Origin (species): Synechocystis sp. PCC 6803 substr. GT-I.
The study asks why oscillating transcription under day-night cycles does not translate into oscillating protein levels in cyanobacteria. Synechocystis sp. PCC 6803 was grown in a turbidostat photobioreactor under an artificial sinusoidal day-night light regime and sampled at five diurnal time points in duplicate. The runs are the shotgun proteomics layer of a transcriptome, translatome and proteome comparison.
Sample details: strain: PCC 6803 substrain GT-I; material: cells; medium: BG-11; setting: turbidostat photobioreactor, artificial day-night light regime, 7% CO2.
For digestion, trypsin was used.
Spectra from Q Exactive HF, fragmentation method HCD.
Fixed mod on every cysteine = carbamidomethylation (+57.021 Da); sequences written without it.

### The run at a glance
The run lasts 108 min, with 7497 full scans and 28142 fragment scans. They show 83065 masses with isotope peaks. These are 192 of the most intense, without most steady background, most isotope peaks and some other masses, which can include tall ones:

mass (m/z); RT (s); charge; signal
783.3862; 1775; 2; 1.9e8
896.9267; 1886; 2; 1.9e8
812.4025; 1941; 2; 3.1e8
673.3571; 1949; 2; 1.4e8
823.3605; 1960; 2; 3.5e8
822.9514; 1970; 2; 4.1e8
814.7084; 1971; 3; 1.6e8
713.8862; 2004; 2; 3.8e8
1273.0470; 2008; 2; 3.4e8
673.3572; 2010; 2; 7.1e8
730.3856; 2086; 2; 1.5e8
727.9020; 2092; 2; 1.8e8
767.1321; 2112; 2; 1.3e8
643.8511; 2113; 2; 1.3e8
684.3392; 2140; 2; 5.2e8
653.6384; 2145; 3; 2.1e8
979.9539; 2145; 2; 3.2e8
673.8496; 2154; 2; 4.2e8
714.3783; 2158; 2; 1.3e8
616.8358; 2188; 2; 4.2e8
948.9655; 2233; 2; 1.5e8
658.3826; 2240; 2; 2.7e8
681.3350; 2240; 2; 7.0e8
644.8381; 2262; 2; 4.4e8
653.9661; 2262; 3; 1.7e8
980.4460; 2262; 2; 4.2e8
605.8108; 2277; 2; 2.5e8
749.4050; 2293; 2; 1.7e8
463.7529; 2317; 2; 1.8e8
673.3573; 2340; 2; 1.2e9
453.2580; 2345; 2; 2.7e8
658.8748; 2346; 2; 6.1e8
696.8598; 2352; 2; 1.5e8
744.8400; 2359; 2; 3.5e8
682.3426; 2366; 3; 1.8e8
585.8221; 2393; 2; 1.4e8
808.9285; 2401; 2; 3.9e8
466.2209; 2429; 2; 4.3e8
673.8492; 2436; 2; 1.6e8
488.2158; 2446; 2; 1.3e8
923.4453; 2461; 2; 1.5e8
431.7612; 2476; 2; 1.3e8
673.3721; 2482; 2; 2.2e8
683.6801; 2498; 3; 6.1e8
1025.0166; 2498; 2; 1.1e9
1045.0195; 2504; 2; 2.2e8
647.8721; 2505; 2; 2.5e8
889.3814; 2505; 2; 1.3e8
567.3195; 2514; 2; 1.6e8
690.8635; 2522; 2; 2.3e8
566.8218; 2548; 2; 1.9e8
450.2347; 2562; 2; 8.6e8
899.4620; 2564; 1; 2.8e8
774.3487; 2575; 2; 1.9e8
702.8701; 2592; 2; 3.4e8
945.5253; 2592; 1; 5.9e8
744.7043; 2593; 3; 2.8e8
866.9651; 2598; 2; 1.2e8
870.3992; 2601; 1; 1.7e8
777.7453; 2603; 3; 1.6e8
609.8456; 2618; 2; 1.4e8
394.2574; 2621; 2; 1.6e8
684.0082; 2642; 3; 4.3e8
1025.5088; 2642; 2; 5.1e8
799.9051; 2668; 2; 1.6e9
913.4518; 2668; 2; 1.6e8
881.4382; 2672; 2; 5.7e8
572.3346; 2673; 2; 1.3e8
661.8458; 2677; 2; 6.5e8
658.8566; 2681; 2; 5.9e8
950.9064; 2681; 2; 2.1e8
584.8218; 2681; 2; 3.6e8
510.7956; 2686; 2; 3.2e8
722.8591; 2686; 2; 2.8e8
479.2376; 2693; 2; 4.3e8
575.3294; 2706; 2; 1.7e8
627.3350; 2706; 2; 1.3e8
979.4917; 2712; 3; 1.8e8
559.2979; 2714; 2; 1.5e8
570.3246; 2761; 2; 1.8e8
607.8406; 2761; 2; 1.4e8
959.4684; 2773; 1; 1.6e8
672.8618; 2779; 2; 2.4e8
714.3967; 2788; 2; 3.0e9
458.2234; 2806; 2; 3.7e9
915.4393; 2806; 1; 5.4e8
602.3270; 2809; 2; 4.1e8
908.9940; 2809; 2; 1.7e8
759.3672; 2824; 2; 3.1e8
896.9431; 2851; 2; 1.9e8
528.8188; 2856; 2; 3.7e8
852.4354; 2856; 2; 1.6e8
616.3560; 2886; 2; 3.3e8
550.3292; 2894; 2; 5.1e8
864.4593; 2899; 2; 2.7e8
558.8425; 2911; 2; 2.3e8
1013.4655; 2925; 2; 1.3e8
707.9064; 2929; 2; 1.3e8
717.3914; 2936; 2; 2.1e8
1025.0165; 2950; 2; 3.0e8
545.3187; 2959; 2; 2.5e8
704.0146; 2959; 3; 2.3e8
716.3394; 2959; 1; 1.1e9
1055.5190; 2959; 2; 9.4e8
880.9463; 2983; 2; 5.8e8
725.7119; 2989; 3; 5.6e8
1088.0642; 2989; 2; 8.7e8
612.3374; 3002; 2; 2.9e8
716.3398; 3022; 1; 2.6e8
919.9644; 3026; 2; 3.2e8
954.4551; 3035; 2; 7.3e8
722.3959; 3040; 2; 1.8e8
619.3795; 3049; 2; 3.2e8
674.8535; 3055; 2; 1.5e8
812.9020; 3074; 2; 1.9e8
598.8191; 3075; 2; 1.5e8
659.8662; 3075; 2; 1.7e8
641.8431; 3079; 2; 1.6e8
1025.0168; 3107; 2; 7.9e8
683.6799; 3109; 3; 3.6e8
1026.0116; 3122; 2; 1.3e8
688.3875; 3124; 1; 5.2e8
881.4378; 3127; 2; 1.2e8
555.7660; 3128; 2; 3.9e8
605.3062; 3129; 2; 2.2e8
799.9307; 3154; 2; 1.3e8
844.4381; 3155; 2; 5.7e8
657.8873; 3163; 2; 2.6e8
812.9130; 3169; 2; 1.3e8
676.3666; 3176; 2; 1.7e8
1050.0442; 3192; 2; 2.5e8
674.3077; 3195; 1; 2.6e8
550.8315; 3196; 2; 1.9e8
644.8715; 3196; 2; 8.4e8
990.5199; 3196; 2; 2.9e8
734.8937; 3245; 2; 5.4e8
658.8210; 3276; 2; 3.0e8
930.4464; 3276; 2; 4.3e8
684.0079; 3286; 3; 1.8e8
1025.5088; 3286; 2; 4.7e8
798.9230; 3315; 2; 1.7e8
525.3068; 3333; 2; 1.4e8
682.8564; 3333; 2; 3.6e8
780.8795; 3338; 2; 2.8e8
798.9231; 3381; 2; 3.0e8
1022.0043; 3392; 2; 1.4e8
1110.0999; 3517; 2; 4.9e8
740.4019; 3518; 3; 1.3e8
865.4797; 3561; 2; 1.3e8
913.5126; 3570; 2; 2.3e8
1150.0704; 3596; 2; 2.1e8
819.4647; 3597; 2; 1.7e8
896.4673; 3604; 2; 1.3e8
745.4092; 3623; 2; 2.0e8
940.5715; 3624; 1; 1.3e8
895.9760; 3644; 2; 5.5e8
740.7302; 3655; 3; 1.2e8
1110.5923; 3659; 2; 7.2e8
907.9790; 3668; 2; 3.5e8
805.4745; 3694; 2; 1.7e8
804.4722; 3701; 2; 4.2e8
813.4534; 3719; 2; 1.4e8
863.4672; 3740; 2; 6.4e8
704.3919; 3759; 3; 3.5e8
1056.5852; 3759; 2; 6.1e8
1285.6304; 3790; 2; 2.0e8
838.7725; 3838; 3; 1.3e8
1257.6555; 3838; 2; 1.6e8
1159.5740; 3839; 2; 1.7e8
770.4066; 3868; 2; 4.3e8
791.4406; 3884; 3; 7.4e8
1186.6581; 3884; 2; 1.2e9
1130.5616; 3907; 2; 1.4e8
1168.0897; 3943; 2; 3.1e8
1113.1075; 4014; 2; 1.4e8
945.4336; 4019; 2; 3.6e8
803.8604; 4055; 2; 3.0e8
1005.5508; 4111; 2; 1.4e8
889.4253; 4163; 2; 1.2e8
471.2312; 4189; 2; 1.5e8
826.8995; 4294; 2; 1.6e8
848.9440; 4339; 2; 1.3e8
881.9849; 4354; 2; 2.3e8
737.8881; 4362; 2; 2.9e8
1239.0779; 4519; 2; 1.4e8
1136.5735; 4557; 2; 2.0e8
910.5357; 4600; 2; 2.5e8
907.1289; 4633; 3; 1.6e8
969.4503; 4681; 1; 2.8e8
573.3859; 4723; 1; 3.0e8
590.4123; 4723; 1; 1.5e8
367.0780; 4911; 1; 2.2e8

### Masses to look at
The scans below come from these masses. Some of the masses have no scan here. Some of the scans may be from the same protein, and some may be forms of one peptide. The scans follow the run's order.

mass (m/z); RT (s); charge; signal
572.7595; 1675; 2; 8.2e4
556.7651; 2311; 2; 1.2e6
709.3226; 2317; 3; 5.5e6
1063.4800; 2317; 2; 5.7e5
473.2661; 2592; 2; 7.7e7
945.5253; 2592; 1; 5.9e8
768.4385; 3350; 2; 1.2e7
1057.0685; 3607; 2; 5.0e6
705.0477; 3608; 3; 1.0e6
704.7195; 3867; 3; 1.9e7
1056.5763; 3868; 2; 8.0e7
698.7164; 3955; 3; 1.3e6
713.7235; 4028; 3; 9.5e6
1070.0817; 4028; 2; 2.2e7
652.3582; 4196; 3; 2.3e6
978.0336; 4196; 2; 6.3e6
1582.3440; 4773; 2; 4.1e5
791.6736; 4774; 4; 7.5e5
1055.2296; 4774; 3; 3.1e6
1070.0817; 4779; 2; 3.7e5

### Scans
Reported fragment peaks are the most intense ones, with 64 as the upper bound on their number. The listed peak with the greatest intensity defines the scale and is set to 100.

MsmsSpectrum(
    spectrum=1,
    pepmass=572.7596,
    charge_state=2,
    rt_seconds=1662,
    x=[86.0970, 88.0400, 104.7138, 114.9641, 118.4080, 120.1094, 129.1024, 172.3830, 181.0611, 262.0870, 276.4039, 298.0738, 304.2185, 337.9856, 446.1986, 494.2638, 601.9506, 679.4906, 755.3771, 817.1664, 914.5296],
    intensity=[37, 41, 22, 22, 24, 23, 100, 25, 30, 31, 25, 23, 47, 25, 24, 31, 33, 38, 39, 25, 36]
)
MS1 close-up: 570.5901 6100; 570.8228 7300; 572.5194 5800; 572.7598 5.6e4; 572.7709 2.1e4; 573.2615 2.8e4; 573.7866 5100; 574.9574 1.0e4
Peptide call: NM[+15.9949]QNFSM[+15.9949]LK, fairly confident
From: Carboxysome formation protein (ccmA, P72864)
Annotation: 86.0970 Imm-L/I, 129.1024 y1-H2O, 262.0870 b2, 494.2638 y4, 755.3771 y6

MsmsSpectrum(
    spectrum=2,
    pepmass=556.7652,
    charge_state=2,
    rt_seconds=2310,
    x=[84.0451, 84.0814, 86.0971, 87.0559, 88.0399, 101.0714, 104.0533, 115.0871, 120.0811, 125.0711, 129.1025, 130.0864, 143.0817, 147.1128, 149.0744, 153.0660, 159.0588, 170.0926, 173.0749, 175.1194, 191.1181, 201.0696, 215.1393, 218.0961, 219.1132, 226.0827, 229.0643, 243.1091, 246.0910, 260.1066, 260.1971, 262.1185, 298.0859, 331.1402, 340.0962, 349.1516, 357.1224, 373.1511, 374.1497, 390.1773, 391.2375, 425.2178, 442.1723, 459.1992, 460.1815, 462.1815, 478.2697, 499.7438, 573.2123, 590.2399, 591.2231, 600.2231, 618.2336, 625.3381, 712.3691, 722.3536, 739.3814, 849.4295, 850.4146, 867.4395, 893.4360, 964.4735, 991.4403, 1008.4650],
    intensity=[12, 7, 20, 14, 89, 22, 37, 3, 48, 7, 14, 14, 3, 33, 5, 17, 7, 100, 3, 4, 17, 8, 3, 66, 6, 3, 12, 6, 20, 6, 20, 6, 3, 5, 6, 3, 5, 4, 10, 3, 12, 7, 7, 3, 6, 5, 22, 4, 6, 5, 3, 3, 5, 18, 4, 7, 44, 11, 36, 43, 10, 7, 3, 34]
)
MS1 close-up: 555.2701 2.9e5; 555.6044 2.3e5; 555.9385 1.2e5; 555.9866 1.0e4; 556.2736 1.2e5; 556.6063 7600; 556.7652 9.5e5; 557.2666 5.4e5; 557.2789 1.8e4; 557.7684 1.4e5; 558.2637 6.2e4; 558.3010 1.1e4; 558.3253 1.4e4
Peptide call: NMQNFSMLK, confident
From: Carboxysome formation protein (ccmA, P72864)
Annotation: 84.0451 Imm-Q-NH3, 84.0814 Imm-K-NH3, 86.0971 Imm-L/I, 87.0559 a1, 101.0714 Imm-Q, 104.0533 Imm-M, 120.0811 Imm-F, 129.1025 y1-H2O, 130.0864 y1-NH3, 147.1128 y1, 218.0961 a2, 229.0643 b2-NH3, 243.1091 QN internal, 246.0910 b2, 260.1066 MQ internal, 260.1971 y2, 262.1185 NF internal, 331.1402 NFS-H2O internal, 349.1516 NFS internal, 357.1224 b3-NH3, 374.1497 b3, 390.1773 QNF internal, 391.2375 y3, 425.2178 y7-H2O++, 478.2697 y4, 499.7438 y8++, 618.2336 b5-NH3, 625.3381 y5, 722.3536 y6-NH3, 739.3814 y6, 849.4295 y7-H2O, 850.4146 y7-NH3, 867.4395 y7

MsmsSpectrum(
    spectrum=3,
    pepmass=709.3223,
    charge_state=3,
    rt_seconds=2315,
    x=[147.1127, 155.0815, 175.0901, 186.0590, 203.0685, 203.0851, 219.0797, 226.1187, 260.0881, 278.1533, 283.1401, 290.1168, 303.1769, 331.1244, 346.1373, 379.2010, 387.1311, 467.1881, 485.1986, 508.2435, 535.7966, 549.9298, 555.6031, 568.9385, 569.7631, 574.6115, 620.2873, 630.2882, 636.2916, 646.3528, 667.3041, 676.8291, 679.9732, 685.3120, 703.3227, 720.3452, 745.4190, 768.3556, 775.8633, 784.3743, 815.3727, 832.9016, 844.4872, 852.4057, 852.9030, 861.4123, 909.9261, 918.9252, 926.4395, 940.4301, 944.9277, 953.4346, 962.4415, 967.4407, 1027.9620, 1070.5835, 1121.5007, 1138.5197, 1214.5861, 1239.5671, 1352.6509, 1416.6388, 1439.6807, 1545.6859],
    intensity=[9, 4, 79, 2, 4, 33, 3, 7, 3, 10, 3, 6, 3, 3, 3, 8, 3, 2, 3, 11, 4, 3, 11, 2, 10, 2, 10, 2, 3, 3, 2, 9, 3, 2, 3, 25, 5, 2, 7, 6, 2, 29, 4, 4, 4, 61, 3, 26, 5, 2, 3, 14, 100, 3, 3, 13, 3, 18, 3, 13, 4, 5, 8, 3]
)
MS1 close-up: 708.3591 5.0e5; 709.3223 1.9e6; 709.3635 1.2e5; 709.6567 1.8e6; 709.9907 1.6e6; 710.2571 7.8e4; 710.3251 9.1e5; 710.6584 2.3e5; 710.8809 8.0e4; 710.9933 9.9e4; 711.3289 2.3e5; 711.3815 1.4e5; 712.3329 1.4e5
Peptide call: AMSDGPQSLTPDRFDETMK, confident
From: Carboxysome formation protein (ccmA, P72864)
Annotation: 147.1127 y1, 155.0815 GP internal, 175.0901 a2, 203.0851 b2, 219.0797 MS internal, 226.1187 PQ internal, 260.0881 SDG internal, 278.1533 y2, 283.1401 GPQ internal, 290.1168 b3, 379.2010 y3, 387.1311 b4-H2O, 508.2435 y4, 569.7631 y9++, 620.2873 y10++, 676.8291 y11++, 703.3227 precursor-H2O+++, 720.3452 y12++, 775.8633 y13-NH3++, 784.3743 y13++, 832.9016 y14++, 852.4057 y15-H2O++, 852.9030 y15-NH3++, 861.4123 y15++, 909.9261 y16-H2O++, 918.9252 y16++, 926.4395 y7, 953.4346 y17-H2O++, 962.4415 y17++, 1027.9620 y18++, 1121.5007 y9-NH3, 1138.5197 y9, 1239.5671 y10, 1352.6509 y11, 1439.6807 y12
Further peaks fit a co-eluting peptide: GSNSPEVVDVSLGR [z=2] - 346.1373 b4, 646.3528 y6, 745.4190 y7, 844.4872 y8, 1070.5835 y10

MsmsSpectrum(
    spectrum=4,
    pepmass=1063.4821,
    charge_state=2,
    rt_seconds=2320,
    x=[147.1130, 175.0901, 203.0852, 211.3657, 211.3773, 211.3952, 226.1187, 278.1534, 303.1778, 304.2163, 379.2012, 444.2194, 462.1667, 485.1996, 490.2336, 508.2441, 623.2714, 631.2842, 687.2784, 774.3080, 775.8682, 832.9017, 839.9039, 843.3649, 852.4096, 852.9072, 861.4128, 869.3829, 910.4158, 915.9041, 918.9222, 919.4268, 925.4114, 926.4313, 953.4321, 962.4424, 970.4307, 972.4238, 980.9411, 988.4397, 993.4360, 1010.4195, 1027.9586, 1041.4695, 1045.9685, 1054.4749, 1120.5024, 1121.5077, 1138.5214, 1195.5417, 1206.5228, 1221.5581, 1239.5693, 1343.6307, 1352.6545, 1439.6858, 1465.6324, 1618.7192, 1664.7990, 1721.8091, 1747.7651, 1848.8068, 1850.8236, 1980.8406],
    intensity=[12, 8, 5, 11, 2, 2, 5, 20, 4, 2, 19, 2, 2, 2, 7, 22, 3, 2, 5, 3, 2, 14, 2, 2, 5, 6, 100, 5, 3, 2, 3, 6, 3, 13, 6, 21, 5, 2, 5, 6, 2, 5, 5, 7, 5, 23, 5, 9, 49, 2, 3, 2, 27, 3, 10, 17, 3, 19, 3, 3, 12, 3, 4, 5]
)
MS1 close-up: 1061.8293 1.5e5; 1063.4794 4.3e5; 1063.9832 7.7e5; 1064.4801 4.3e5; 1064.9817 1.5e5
The same neutral mass as scan 3, in a different charge state and at about the same time. Shared peaks include that scan's y10, y11, y12, y14++, y15++, y16++, y17++ and y18++.
Peptide call: AMSDGPQSLTPDRFDETMK, confident
From: Carboxysome formation protein (ccmA, P72864)
Annotation: 147.1130 y1, 175.0901 a2, 203.0852 b2, 226.1187 PQ internal, 278.1534 y2, 379.2012 y3, 462.1667 b5, 490.2336 y4-H2O, 508.2441 y4, 623.2714 y5, 631.2842 PDRFD internal, 687.2784 b7, 774.3080 b8, 775.8682 y13-NH3++, 832.9017 y14++, 852.4096 y15-H2O++, 852.9072 y15-NH3++, 861.4128 y15++, 869.3829 b9-H2O, 910.4158 y16-NH3++, 915.9041 b17-H2O++, 918.9222 y16++, 919.4268 y16++ isotope, 953.4321 y17-H2O++, 962.4424 y17++, 970.4307 b10-H2O, 988.4397 b10, 1027.9586 y18++, 1041.4695 y8, 1054.4749 precursor-H2O++, 1120.5024 y9-H2O, 1138.5214 y9, 1221.5581 y10-H2O, 1239.5693 y10, 1352.6545 y11, 1439.6858 y12, 1618.7192 b15, 1664.7990 y14, 1721.8091 y15, 1747.7651 b16, 1848.8068 b17

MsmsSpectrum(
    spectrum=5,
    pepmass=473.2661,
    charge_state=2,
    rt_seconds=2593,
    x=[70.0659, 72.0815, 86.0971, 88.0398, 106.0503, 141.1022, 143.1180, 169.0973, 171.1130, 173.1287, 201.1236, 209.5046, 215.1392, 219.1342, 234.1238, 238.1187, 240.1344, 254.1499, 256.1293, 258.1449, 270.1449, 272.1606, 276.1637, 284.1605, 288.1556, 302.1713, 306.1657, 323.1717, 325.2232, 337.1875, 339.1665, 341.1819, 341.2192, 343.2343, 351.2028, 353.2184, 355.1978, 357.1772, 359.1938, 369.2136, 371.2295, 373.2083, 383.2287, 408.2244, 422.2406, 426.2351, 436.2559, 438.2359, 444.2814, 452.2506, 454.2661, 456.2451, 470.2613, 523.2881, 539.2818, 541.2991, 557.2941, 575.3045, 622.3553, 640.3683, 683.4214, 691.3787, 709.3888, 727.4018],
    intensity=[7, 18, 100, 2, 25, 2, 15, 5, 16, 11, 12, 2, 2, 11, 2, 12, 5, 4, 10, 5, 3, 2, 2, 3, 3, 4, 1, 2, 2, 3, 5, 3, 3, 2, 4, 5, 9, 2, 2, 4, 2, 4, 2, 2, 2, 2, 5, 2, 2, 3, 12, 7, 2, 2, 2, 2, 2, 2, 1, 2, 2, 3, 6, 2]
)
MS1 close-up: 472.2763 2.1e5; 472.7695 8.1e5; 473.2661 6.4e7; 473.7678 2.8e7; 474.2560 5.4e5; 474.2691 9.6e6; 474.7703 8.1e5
Peptide call: VASITPASLS, confident
From: Phycobilisome 32.1 kDa linker polypeptide, phycocyanin-associated, rod 1 (cpcC1, P73203)
Annotation: 70.0659 Imm-P, 72.0815 Imm-V, 86.0971 Imm-L/I, 88.0398 y1-H2O, 106.0503 y1, 141.1022 PA-CO internal, 143.1180 a2, 169.0973 PA internal, 171.1130 b2, 201.1236 y2-H2O, 215.1392 IT internal, 219.1342 y2, 238.1187 PAS-H2O internal, 240.1344 b3-H2O, 254.1499 ASI-H2O internal, 256.1293 PAS internal, 258.1449 b3, 270.1449 TPA internal, 272.1606 ASI internal, 284.1605 SIT-H2O internal, 288.1556 y3-H2O, 302.1713 SIT internal, 306.1657 y3, 343.2343 a4, 353.2184 b4-H2O, 357.1772 TPAS internal, 359.1938 y4-H2O, 369.2136 PASL internal, 371.2295 b4, 373.2083 ASIT internal, 383.2287 ITPA internal, 454.2661 b5-H2O, 456.2451 y5-H2O, 557.2941 y6-H2O, 575.3045 y6, 622.3553 b7-H2O, 640.3683 b7, 709.3888 b8-H2O, 727.4018 b8

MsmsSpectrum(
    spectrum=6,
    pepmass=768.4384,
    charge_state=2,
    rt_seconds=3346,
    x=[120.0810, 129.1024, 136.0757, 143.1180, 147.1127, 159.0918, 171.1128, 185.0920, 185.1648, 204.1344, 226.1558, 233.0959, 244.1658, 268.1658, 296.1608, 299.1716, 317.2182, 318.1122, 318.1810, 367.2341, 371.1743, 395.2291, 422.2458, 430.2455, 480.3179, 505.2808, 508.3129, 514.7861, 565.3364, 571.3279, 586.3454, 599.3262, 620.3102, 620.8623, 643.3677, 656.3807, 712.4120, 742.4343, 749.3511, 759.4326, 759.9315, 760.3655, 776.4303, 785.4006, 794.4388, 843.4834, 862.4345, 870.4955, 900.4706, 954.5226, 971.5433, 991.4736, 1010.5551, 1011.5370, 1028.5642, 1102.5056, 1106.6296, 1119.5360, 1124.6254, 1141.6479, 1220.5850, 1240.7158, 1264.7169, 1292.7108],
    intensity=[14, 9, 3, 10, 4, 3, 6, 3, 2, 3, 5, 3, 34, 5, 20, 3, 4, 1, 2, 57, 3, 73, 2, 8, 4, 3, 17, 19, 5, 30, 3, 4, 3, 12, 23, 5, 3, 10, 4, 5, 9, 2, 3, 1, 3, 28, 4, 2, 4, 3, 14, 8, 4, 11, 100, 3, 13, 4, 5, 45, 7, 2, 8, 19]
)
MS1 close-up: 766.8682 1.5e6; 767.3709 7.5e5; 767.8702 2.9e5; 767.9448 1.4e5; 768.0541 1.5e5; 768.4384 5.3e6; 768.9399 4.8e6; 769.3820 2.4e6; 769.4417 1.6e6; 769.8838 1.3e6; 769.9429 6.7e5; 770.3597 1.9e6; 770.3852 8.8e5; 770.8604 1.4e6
Peptide call: [-17.0265]-QLAVIGQTVGRWPK, confident
From: Carboxysome formation protein (ccmA, P72864)
Annotation: 129.1024 y1-H2O, 147.1127 y1, 159.0918 Imm-W, 226.1558 y2-H2O, 244.1658 y2, 268.1658 a3, 296.1608 b3, 299.1716 IGQ internal, 367.2341 a4, 395.2291 b4, 422.2458 y7++, 430.2455 y3, 480.3179 a5, 508.3129 b5, 514.7861 y9++, 565.3364 b6, 571.3279 y10++, 586.3454 y4, 620.8623 y11++, 643.3677 y5, 656.3807 y12++, 742.4343 y6, 759.4326 precursor-H2O++, 759.9315 precursor-NH3++, 776.4303 b8-H2O, 794.4388 b8, 843.4834 y7, 954.5226 y8-NH3, 971.5433 y8, 1010.5551 y9-H2O, 1011.5370 y9-NH3, 1028.5642 y9, 1106.6296 b11, 1124.6254 y10-NH3, 1141.6479 y10, 1240.7158 y11, 1264.7169 a12, 1292.7108 b12
Further peaks fit a co-eluting peptide: GLFTQELEDGMLGK [z=2] - 171.1128 b2, 204.1344 y2, 317.2182 y3, 318.1810 b3, 505.2808 y5, 620.3102 y6, 749.3511 y7, 862.4345 y8, 991.4736 y9, 1119.5360 y10, 1220.5850 y11

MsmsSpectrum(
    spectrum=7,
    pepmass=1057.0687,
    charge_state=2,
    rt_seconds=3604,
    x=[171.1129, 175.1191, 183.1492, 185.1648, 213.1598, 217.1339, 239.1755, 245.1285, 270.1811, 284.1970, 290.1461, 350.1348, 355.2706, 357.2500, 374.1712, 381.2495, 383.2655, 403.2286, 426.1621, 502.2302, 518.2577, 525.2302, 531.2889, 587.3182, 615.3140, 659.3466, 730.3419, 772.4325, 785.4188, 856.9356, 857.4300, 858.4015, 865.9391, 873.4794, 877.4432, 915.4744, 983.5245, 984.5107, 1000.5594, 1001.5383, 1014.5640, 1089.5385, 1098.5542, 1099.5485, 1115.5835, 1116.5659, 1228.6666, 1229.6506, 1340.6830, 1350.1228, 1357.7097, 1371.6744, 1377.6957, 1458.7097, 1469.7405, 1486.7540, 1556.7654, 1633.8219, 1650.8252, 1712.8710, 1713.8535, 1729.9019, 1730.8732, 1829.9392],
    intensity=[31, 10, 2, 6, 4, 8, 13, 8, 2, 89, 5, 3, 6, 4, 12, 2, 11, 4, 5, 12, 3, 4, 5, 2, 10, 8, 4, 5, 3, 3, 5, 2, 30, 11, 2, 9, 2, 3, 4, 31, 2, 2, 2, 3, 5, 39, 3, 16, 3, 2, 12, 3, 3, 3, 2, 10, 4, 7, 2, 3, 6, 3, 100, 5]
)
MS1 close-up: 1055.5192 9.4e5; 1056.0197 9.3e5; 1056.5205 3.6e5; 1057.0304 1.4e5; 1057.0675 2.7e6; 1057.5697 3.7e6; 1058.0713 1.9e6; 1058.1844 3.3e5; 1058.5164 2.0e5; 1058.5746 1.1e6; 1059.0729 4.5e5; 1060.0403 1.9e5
Peptide call: AVIVPFEQLN[+0.9840]QTLQQIN[+0.9840]R, confident
From: Phycobilisome 32.1 kDa linker polypeptide, phycocyanin-associated, rod 1 (cpcC1, P73203)
Annotation: 171.1129 b2, 175.1191 y1, 185.1648 VI-CO internal, 213.1598 VI internal, 217.1339 PF-CO internal, 245.1285 PF internal, 284.1970 b3, 290.1461 y2, 355.2706 a4, 374.1712 PFE internal, 383.2655 b4, 403.2286 y3, 502.2302 PFEQ internal, 518.2577 FEQL internal, 531.2889 y4, 615.3140 PFEQL internal, 659.3466 y5, 730.3419 PFEQLN[+0.9840] internal, 772.4325 y6, 856.9356 y14-H2O++, 857.4300 y14-NH3++, 865.9391 y14++, 873.4794 y7, 915.4744 y15++, 983.5245 y8-H2O, 984.5107 y8-NH3, 1001.5383 y8, 1098.5542 y9-H2O, 1099.5485 y9-NH3, 1116.5659 y9, 1229.6506 y10, 1340.6830 y11-NH3, 1357.7097 y11, 1486.7540 y12, 1633.8219 y13, 1712.8710 y14-H2O, 1713.8535 y14-NH3, 1730.8732 y14, 1829.9392 y15

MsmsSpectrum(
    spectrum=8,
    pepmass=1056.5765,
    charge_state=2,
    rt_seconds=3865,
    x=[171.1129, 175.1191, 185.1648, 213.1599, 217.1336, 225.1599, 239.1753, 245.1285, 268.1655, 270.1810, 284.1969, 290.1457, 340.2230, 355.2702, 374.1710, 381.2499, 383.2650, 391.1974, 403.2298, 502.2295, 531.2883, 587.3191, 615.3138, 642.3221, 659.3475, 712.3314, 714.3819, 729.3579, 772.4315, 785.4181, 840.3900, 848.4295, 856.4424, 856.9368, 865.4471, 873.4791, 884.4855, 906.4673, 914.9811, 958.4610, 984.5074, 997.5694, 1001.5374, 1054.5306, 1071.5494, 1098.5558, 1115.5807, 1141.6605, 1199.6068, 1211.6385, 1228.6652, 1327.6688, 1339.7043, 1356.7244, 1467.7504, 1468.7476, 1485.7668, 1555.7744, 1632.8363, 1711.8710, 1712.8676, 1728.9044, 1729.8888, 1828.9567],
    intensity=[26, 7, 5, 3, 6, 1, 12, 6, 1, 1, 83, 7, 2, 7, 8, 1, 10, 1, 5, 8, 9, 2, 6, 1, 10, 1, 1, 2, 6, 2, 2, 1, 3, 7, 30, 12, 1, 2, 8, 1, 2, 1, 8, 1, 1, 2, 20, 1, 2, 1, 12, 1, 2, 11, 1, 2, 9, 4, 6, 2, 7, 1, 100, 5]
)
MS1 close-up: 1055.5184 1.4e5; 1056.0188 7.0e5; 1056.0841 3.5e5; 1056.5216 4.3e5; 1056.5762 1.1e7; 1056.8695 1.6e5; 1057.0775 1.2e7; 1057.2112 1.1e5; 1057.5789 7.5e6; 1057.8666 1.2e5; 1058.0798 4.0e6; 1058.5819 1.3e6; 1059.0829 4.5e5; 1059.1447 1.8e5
Against scan 7, this peptide measures about 0.98 Da lighter. Shared peaks include scan 7's y1, y2, y3, y4, y5, y6, y7 and y8. Moved by the same mass: scan 7's y9 to 1115.5807, y10 to 1228.6652, y11 to 1356.7244, y12 to 1485.7668, y13 to 1632.8363.
Peptide call: AVIVPFEQLNQTLQQIN[+0.9840]R, confident
From: Phycobilisome 32.1 kDa linker polypeptide, phycocyanin-associated, rod 1 (cpcC1, P73203)
Annotation: 171.1129 b2, 175.1191 y1, 185.1648 VI-CO internal, 213.1599 VI internal, 217.1336 PF-CO internal, 245.1285 PF internal, 284.1969 b3, 290.1457 y2, 355.2702 a4, 374.1710 PFE internal, 383.2650 b4, 403.2298 y3, 502.2295 PFEQ internal, 531.2883 y4, 615.3138 PFEQL internal, 642.3221 y5-NH3, 659.3475 y5, 729.3579 PFEQLN internal, 772.4315 y6, 856.9368 y14-NH3++, 865.4471 y14++, 873.4791 y7, 884.4855 b8, 906.4673 y15-NH3++, 914.9811 y15++, 984.5074 y8-NH3, 997.5694 b9, 1001.5374 y8, 1098.5558 y9-NH3, 1115.5807 y9, 1211.6385 y10-NH3, 1228.6652 y10, 1339.7043 y11-NH3, 1356.7244 y11, 1467.7504 y12-H2O, 1468.7476 y12-NH3, 1485.7668 y12, 1632.8363 y13, 1711.8710 y14-H2O, 1712.8676 y14-NH3, 1729.8888 y14, 1828.9567 y15

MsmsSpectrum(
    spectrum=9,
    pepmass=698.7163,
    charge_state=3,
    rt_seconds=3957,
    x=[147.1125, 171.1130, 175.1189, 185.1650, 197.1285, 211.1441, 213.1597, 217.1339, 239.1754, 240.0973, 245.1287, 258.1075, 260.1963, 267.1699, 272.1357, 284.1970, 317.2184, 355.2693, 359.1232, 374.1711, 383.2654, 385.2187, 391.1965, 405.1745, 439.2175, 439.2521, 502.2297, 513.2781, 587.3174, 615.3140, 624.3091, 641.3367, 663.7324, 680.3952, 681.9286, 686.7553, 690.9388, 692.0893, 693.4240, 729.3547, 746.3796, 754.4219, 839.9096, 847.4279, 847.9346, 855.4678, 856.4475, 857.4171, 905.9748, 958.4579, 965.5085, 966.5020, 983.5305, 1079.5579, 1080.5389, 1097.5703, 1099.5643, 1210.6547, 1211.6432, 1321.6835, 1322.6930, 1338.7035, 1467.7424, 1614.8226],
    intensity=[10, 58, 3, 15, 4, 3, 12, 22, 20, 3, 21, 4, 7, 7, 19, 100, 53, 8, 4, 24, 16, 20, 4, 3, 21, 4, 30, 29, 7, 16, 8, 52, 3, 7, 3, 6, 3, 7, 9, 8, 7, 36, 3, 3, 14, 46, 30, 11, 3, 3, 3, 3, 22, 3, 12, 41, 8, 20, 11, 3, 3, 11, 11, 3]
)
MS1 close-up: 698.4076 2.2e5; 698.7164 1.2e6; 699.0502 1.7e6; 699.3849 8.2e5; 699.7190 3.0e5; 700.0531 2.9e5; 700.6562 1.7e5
Relative to scan 8, this peptide measures about 18.01 Da lighter. Recurring here: that scan's b2, b3, b4 and y1. Moved by the same mass: that scan's y2 to 272.1357, y3 to 385.2187, y4 to 513.2781, y5 to 641.3367, y6 to 754.4219.
Peptide call: AVIVPFEQLNQTLQQIN[-17.0265]R, leaning
From: Phycobilisome 32.1 kDa linker polypeptide, phycocyanin-associated, rod 1 (cpcC1, P73203), if the peptide is right
Annotation: 171.1130 b2, 175.1189 y1, 185.1650 VI-CO internal, 197.1285 VP internal, 213.1597 VI internal, 217.1339 PF-CO internal, 240.0973 EQ-H2O internal, 245.1287 PF internal, 258.1075 EQ internal, 272.1357 y2, 284.1970 b3, 355.2693 a4, 374.1711 PFE internal, 383.2654 b4, 385.2187 y3, 405.1745 FEQ internal, 502.2297 PFEQ internal, 513.2781 y4, 615.3140 PFEQL internal, 624.3091 y5-NH3, 641.3367 y5, 729.3547 PFEQLN internal, 754.4219 y6, 847.9346 y14-NH3++, 855.4678 y7, 856.4475 y14++, 905.9748 y15++, 965.5085 y8-H2O, 966.5020 y8-NH3, 983.5305 y8, 1079.5579 y9-H2O, 1080.5389 y9-NH3, 1097.5703 y9, 1210.6547 y10, 1321.6835 y11-NH3, 1322.6930 y11-NH3 isotope, 1338.7035 y11, 1467.7424 y12, 1614.8226 y13

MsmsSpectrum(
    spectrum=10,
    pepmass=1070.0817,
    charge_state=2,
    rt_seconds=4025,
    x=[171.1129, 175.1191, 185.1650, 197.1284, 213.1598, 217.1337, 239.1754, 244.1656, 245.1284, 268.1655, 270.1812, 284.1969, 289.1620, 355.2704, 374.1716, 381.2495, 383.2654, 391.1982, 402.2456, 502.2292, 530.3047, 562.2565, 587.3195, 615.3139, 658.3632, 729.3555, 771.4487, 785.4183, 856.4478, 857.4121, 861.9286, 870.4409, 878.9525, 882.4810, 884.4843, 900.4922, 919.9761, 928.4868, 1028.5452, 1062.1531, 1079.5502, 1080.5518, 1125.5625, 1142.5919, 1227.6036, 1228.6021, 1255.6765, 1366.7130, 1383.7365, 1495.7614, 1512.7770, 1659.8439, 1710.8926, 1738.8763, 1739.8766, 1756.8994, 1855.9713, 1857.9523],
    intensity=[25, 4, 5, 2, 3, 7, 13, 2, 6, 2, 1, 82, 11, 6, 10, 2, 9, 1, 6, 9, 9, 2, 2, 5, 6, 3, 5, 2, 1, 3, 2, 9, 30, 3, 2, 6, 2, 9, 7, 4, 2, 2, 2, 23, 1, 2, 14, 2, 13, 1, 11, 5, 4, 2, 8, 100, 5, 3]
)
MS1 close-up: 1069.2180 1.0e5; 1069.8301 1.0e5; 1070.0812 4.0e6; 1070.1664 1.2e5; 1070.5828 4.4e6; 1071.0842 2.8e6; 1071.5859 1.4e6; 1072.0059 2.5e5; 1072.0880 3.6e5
Against scan 7, the neutral mass is about 26.03 Da heavier. Shared peaks include that scan's b2, b3, b4 and y1. Moved by the same mass: scan 7's y9 to 1142.5919, y10 to 1255.6765, y11 to 1383.7365, y12 to 1512.7770, y13 to 1659.8439.
Peptide call: AVIVPFEQLNQT[+27.9949]LQQINR, fairly confident
From: Phycobilisome 32.1 kDa linker polypeptide, phycocyanin-associated, rod 1 (cpcC1, P73203)
Annotation: 171.1129 b2, 175.1191 y1, 185.1650 VI-CO internal, 197.1284 VP internal, 213.1598 VI internal, 217.1337 PF-CO internal, 245.1284 PF internal, 284.1969 b3, 289.1620 y2, 355.2704 a4, 374.1716 PFE internal, 383.2654 b4, 402.2456 y3, 502.2292 PFEQ internal, 530.3047 y4, 615.3139 PFEQL internal, 658.3632 y5, 729.3555 PFEQLN internal, 771.4487 y6, 870.4409 y14-NH3++, 878.9525 y14++, 882.4810 y7-H2O, 884.4843 b8, 900.4922 y7, 919.9761 y15-NH3++, 928.4868 y15++, 1028.5452 y8, 1125.5625 y9-NH3, 1142.5919 y9, 1255.6765 y10, 1366.7130 y11-NH3, 1383.7365 y11, 1495.7614 y12-NH3, 1512.7770 y12, 1659.8439 y13, 1738.8763 y14-H2O, 1739.8766 y14-NH3, 1756.8994 y14, 1855.9713 y15

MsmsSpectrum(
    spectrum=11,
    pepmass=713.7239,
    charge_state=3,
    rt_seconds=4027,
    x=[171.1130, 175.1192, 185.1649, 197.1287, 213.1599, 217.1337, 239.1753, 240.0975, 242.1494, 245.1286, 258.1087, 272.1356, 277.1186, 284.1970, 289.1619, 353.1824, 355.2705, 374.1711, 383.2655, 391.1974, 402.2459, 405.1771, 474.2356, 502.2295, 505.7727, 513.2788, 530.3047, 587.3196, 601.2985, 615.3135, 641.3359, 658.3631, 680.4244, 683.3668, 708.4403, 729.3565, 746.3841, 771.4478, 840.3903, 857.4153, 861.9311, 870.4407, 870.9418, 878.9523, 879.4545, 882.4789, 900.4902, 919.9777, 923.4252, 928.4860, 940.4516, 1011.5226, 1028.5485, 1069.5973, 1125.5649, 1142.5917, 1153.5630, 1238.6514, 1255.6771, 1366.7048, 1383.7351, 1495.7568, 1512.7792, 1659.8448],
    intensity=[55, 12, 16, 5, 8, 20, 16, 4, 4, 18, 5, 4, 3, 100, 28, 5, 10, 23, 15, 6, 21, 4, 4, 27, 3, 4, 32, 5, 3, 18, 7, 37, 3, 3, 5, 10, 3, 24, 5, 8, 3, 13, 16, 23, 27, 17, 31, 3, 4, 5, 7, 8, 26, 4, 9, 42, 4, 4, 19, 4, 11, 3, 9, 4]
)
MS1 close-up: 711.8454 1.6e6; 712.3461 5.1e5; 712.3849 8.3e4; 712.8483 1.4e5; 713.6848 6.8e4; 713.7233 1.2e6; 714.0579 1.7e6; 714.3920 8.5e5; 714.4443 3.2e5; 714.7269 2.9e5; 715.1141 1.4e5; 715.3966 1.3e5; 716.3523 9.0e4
Same neutral mass as scan 10, in a different charge state and at about the same time. The peaks in common include scan 10's y8, y9, y10, y11, y12, y13, y14++ and y15++.
Peptide call: AVIVPFEQLNQT[+27.9949]LQQINR, fairly confident
From: Phycobilisome 32.1 kDa linker polypeptide, phycocyanin-associated, rod 1 (cpcC1, P73203)
Annotation: 171.1130 b2, 175.1192 y1, 185.1649 VI-CO internal, 197.1287 VP internal, 213.1599 VI internal, 217.1337 PF-CO internal, 240.0975 EQ-H2O internal, 242.1494 QL internal, 245.1286 PF internal, 258.1087 EQ internal, 272.1356 y2-NH3, 277.1186 FE internal, 284.1970 b3, 289.1619 y2, 355.2705 a4, 374.1711 PFE internal, 383.2655 b4, 402.2459 y3, 405.1771 FEQ internal, 502.2295 PFEQ internal, 505.7727 y8-H2O++, 513.2788 y4-NH3, 530.3047 y4, 615.3135 PFEQL internal, 641.3359 y5-NH3, 658.3631 y5, 683.3668 y11-H2O++, 729.3565 PFEQLN internal, 771.4478 y6, 870.4407 y14-NH3++, 870.9418 y14-NH3++ isotope, 878.9523 y14++, 879.4545 y14++ isotope, 882.4789 y7-H2O, 900.4902 y7, 919.9777 y15-NH3++, 928.4860 y15++, 1011.5226 y8-NH3, 1028.5485 y8, 1125.5649 y9-NH3, 1142.5917 y9, 1238.6514 y10-NH3, 1255.6771 y10, 1366.7048 y11-NH3, 1383.7351 y11, 1495.7568 y12-NH3, 1512.7792 y12, 1659.8448 y13

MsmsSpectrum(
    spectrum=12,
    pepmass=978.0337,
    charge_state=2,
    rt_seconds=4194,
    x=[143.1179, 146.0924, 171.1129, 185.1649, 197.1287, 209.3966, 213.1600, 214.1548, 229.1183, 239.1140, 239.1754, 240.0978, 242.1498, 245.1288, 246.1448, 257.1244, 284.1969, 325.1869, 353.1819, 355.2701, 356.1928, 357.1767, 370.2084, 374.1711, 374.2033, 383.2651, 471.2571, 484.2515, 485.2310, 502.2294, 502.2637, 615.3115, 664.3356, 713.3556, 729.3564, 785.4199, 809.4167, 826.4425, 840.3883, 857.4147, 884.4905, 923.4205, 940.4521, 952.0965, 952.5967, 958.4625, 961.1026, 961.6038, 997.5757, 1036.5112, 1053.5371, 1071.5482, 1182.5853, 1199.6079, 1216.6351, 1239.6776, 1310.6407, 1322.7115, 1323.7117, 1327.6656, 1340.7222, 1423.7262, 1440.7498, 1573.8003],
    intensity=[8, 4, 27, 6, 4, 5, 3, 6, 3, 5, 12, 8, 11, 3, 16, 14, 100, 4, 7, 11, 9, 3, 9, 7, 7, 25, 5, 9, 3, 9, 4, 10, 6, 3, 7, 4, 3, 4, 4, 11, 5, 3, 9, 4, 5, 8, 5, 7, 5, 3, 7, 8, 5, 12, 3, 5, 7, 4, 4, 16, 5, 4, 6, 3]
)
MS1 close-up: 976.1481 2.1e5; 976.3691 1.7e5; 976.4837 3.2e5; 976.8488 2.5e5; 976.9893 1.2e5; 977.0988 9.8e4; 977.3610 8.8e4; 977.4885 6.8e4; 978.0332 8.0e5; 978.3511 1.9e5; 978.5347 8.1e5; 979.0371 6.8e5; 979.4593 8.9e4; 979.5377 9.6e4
Compared with scan 8, the neutral mass is about 157.09 Da lighter. Recurring here: scan 8's b2, b3, b4, b8 and b9. Shifted by that mass: that scan's y3 to 246.1448 (y2 here), y4 to 374.2033 (y3 here), y5 to 502.2637 (y4 here).
Peptide call: AVIVPFEQLNQTLQQIN, confident
From: Phycobilisome 32.1 kDa linker polypeptide, phycocyanin-associated, rod 1 (cpcC1, P73203)
Annotation: 143.1179 a2, 171.1129 b2, 185.1649 VI-CO internal, 197.1287 VP internal, 213.1600 VI internal, 214.1548 QL-CO internal, 229.1183 y2-NH3, 242.1498 QL internal, 245.1288 PF internal, 246.1448 y2, 257.1244 QQ internal, 284.1969 b3, 355.2701 a4, 356.1928 y3-H2O, 357.1767 y3-NH3, 370.2084 LQQ internal, 374.1711 PFE internal, 374.2033 y3, 383.2651 b4, 471.2571 QTLQ internal, 484.2515 y4-H2O, 485.2310 y4-NH3, 502.2294 PFEQ internal, 502.2637 y4, 615.3115 PFEQL internal, 729.3564 PFEQLN internal, 826.4425 y7-H2O, 884.4905 b8, 997.5757 b9, 1239.6776 b11, 1322.7115 b12-H2O, 1323.7117 b12-H2O isotope, 1340.7222 b12

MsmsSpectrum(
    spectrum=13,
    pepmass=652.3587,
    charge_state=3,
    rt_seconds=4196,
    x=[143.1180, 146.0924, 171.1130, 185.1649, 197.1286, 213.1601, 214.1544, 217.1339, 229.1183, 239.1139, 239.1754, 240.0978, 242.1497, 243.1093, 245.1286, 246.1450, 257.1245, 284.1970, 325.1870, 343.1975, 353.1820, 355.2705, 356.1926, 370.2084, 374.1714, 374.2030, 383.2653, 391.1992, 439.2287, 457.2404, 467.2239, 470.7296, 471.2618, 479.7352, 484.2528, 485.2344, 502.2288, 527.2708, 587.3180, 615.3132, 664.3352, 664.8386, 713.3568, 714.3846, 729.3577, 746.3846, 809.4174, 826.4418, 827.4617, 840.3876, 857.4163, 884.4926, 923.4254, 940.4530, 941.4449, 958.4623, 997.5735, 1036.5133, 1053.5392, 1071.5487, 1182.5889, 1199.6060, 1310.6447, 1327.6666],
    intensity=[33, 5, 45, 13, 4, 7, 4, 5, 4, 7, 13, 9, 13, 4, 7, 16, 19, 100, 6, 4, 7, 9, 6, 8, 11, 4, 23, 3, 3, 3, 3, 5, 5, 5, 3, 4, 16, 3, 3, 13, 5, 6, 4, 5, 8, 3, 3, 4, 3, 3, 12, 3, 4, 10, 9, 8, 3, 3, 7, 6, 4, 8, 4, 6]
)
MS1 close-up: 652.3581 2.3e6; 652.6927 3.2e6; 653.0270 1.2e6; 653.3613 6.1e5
The same neutral mass as scan 12, at another charge and at about the same time. The peaks in common include scan 12's b2, b3, b4, b8, b9, y2 and y3.
Peptide call: AVIVPFEQLNQTLQQIN, fairly confident
From: Phycobilisome 32.1 kDa linker polypeptide, phycocyanin-associated, rod 1 (cpcC1, P73203)
Annotation: 143.1180 a2, 171.1130 b2, 185.1649 VI-CO internal, 197.1286 VP internal, 213.1601 VI internal, 214.1544 QL-CO internal, 217.1339 PF-CO internal, 229.1183 y2-NH3, 242.1497 QL internal, 243.1093 NQ internal, 245.1286 PF internal, 246.1450 y2, 257.1245 QQ internal, 284.1970 b3, 325.1870 QTL-H2O internal, 343.1975 QTL internal, 355.2705 a4, 356.1926 y3-H2O, 370.2084 LQQ internal, 374.1714 PFE internal, 374.2030 y3, 383.2653 b4, 457.2404 LNQT internal, 484.2528 y4-H2O, 485.2344 y4-NH3, 502.2288 PFEQ internal, 615.3132 PFEQL internal, 729.3577 PFEQLN internal, 826.4418 y7-H2O, 884.4926 b8, 997.5735 b9

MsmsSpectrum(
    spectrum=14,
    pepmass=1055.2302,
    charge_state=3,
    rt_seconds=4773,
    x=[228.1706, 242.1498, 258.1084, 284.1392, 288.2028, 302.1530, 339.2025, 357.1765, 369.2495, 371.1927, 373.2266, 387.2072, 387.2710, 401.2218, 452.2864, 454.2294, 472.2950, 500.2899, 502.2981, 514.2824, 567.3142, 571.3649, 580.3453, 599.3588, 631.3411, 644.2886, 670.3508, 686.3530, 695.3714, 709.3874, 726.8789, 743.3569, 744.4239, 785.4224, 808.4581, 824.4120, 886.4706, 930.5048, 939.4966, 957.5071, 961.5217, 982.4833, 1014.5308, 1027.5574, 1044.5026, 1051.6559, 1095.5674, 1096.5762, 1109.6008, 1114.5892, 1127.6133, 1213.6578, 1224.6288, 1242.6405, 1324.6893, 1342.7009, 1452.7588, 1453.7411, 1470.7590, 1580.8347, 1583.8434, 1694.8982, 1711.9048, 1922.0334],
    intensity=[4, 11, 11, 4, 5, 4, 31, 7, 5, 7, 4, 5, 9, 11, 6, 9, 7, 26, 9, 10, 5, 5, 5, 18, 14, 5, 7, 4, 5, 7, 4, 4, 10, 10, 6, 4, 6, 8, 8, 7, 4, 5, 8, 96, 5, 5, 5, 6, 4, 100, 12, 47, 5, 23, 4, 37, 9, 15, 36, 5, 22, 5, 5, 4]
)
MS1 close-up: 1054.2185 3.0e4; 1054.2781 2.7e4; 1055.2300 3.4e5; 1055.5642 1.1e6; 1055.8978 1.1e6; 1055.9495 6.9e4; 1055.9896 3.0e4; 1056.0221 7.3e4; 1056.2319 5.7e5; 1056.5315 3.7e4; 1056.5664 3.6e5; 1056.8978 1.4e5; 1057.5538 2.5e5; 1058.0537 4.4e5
Peptide call: VVMGLVGETAGLDPLQIQEVSPWIEDVLR, confident
From: Carboxysome formation protein (ccmA, P72864)
Annotation: 242.1498 LQ internal, 258.1084 QE internal, 284.1392 PW internal, 288.2028 y2, 302.1530 MGL internal, 339.2025 PLQ internal, 357.1765 QEV internal, 371.1927 IQE internal, 387.2072 b4, 387.2710 y3, 401.2218 VMGL internal, 452.2864 PLQI internal, 454.2294 DPLQ internal, 472.2950 a5, 500.2899 b5, 502.2981 y4, 514.2824 y8++, 571.3649 a6, 580.3453 PLQIQ internal, 599.3588 b6, 631.3411 y5, 709.3874 PLQIQE internal, 726.8789 y12-H2O++, 744.4239 y6, 785.4224 b8, 886.4706 b9, 930.5048 y7, 939.4966 b10-H2O, 957.5071 b10, 961.5217 y16++, 1014.5308 b11, 1027.5574 y8, 1095.5674 y19-NH3++, 1096.5762 y9-H2O, 1109.6008 b12-H2O, 1114.5892 y9, 1127.6133 b12, 1213.6578 y10, 1224.6288 b13-H2O, 1242.6405 b13, 1324.6893 y11-H2O, 1342.7009 y11, 1453.7411 y12-NH3, 1470.7590 y12, 1580.8347 b16, 1583.8434 y13, 1711.9048 y14, 1922.0334 y16

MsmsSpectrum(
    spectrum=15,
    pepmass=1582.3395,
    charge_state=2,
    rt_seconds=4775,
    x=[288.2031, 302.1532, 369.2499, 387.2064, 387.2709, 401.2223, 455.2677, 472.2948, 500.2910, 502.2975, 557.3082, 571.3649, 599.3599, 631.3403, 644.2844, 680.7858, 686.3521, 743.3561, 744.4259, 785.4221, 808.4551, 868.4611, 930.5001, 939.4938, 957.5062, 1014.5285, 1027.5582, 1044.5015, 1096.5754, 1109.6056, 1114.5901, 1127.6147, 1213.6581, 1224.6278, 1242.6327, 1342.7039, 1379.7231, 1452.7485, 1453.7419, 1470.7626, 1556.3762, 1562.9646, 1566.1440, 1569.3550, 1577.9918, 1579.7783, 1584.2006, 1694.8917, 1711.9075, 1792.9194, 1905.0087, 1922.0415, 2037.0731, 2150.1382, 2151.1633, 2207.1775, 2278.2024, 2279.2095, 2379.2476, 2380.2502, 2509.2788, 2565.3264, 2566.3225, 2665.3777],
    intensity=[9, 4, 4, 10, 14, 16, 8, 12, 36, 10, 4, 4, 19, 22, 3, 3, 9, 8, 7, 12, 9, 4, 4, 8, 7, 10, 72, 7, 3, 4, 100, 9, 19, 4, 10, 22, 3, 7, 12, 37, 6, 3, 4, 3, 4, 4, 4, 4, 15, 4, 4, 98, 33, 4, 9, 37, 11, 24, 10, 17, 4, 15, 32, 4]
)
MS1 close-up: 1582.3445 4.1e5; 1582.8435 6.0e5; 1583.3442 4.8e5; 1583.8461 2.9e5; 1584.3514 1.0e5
The same neutral mass as scan 14, at another charge and at about the same time. Shared peaks include scan 14's y7, y8, y9, y10, y11, y12, y14 and y16.
Peptide call: VVMGLVGETAGLDPLQIQEVSPWIEDVLR, confident
From: Carboxysome formation protein (ccmA, P72864)
Annotation: 288.2031 y2, 302.1532 MGL internal, 387.2064 b4, 387.2709 y3, 401.2223 VMGL internal, 472.2948 a5, 500.2910 b5, 502.2975 y4, 571.3649 a6, 599.3599 b6, 631.3403 y5, 744.4259 y6, 785.4221 b8, 868.4611 b9-H2O, 930.5001 y7, 939.4938 b10-H2O, 957.5062 b10, 1014.5285 b11, 1027.5582 y8, 1096.5754 y9-H2O, 1109.6056 b12-H2O, 1114.5901 y9, 1127.6147 b12, 1213.6581 y10, 1224.6278 b13-H2O, 1242.6327 b13, 1342.7039 y11, 1453.7419 y12-NH3, 1470.7626 y12, 1694.8917 y14-NH3, 1711.9075 y14, 1905.0087 y16-NH3, 1922.0415 y16, 2037.0731 y17, 2150.1382 y18, 2207.1775 y19, 2278.2024 y20, 2279.2095 y20 isotope, 2379.2476 y21, 2380.2502 y21 isotope, 2565.3264 y23, 2566.3225 y23 isotope

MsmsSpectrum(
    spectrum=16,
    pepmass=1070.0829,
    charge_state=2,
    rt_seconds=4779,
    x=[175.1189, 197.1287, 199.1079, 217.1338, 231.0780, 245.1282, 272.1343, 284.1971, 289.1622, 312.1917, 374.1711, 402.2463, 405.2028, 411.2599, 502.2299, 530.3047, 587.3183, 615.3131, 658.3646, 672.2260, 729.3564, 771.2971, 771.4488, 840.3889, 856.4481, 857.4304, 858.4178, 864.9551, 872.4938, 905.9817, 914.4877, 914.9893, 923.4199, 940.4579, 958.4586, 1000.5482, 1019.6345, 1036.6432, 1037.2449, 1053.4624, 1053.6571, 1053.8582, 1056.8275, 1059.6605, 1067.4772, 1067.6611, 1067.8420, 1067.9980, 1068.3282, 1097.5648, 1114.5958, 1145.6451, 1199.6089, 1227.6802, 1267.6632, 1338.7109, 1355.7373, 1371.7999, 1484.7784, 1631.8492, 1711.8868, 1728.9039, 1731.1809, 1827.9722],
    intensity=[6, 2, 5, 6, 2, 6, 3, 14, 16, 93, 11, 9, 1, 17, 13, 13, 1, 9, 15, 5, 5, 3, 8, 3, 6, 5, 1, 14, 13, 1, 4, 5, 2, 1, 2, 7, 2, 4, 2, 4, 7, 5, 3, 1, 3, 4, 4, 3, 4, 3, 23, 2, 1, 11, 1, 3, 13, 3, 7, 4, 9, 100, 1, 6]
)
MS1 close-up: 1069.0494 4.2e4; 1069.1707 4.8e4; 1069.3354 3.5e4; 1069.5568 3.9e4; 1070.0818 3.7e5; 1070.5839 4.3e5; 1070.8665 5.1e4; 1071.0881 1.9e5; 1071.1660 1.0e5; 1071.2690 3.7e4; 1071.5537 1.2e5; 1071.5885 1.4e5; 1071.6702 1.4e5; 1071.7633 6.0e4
Same neutral mass as scan 11, in a different charge state, but 13 min later. A modification may sit on another residue here, which would move the fragments between the two sites. Recurring here: that scan's y1, y2, y3, y4, y5 and y6.
Peptide call: [+27.9949]-AVIVPFEQLNQTLQQINR, fairly confident
From: Phycobilisome 32.1 kDa linker polypeptide, phycocyanin-associated, rod 1 (cpcC1, P73203)
Annotation: 175.1189 y1, 197.1287 VP internal, 199.1079 b2, 217.1338 PF-CO internal, 245.1282 PF internal, 272.1343 y2-NH3, 284.1971 a3, 289.1622 y2, 312.1917 b3, 374.1711 PFE internal, 402.2463 y3, 411.2599 b4, 502.2299 PFEQ internal, 530.3047 y4, 615.3131 PFEQL internal, 658.3646 y5, 729.3564 PFEQLN internal, 771.4488 y6, 856.4481 y14-NH3++, 864.9551 y14++, 872.4938 y7, 905.9817 y15-NH3++, 914.4877 y15++, 914.9893 y15++ isotope, 1000.5482 y8, 1097.5648 y9-NH3, 1114.5958 y9, 1227.6802 y10, 1267.6632 b11, 1338.7109 y11-NH3, 1355.7373 y11, 1484.7784 y12, 1631.8492 y13, 1711.8868 y14-NH3, 1728.9039 y14, 1827.9722 y15

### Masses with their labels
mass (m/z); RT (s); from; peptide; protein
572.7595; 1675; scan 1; NM[+15.9949]QNFSM[+15.9949]LK; ccmA
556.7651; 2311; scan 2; NMQNFSMLK; ccmA
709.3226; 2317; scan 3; AMSDGPQSLTPDRFDETMK; ccmA
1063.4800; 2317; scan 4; AMSDGPQSLTPDRFDETMK; ccmA
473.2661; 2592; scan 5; VASITPASLS; cpcC1
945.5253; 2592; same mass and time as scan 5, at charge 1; VASITPASLS; cpcC1
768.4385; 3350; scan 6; [-17.0265]-QLAVIGQTVGRWPK; ccmA
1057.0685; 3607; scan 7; AVIVPFEQLN[+0.9840]QTLQQIN[+0.9840]R; cpcC1
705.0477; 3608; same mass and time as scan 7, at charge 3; AVIVPFEQLN[+0.9840]QTLQQIN[+0.9840]R; cpcC1
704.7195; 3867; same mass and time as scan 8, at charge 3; AVIVPFEQLNQTLQQIN[+0.9840]R; cpcC1
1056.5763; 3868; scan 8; AVIVPFEQLNQTLQQIN[+0.9840]R; cpcC1
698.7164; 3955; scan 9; AVIVPFEQLNQTLQQIN[-17.0265]R (uncertain); cpcC1, if the peptide is right
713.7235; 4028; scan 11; AVIVPFEQLNQT[+27.9949]LQQINR; cpcC1
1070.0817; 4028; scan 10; AVIVPFEQLNQT[+27.9949]LQQINR; cpcC1
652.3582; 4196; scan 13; AVIVPFEQLNQTLQQIN; cpcC1
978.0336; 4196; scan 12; AVIVPFEQLNQTLQQIN; cpcC1
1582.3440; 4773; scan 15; VVMGLVGETAGLDPLQIQEVSPWIEDVLR; ccmA
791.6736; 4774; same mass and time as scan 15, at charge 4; VVMGLVGETAGLDPLQIQEVSPWIEDVLR; ccmA
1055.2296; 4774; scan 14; VVMGLVGETAGLDPLQIQEVSPWIEDVLR; ccmA
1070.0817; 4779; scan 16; [+27.9949]-AVIVPFEQLNQTLQQINR; cpcC1

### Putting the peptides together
- Scans 1, 2, 3, 4, 6, 14 and 15: 4 peptides of Carboxysome formation protein (ccmA, P72864). These scans cover residues 37-65, 194-202 and 314-346 of its 351 residues.
- Scans 5, 7, 8, 10, 11, 12, 13 and 16: 3 peptides of Phycobilisome 32.1 kDa linker polypeptide, phycocyanin-associated, rod 1 (cpcC1, P73203). These scans cover residues 260-277 and 282-291 of its 291 residues. Scan 9 may belong here too.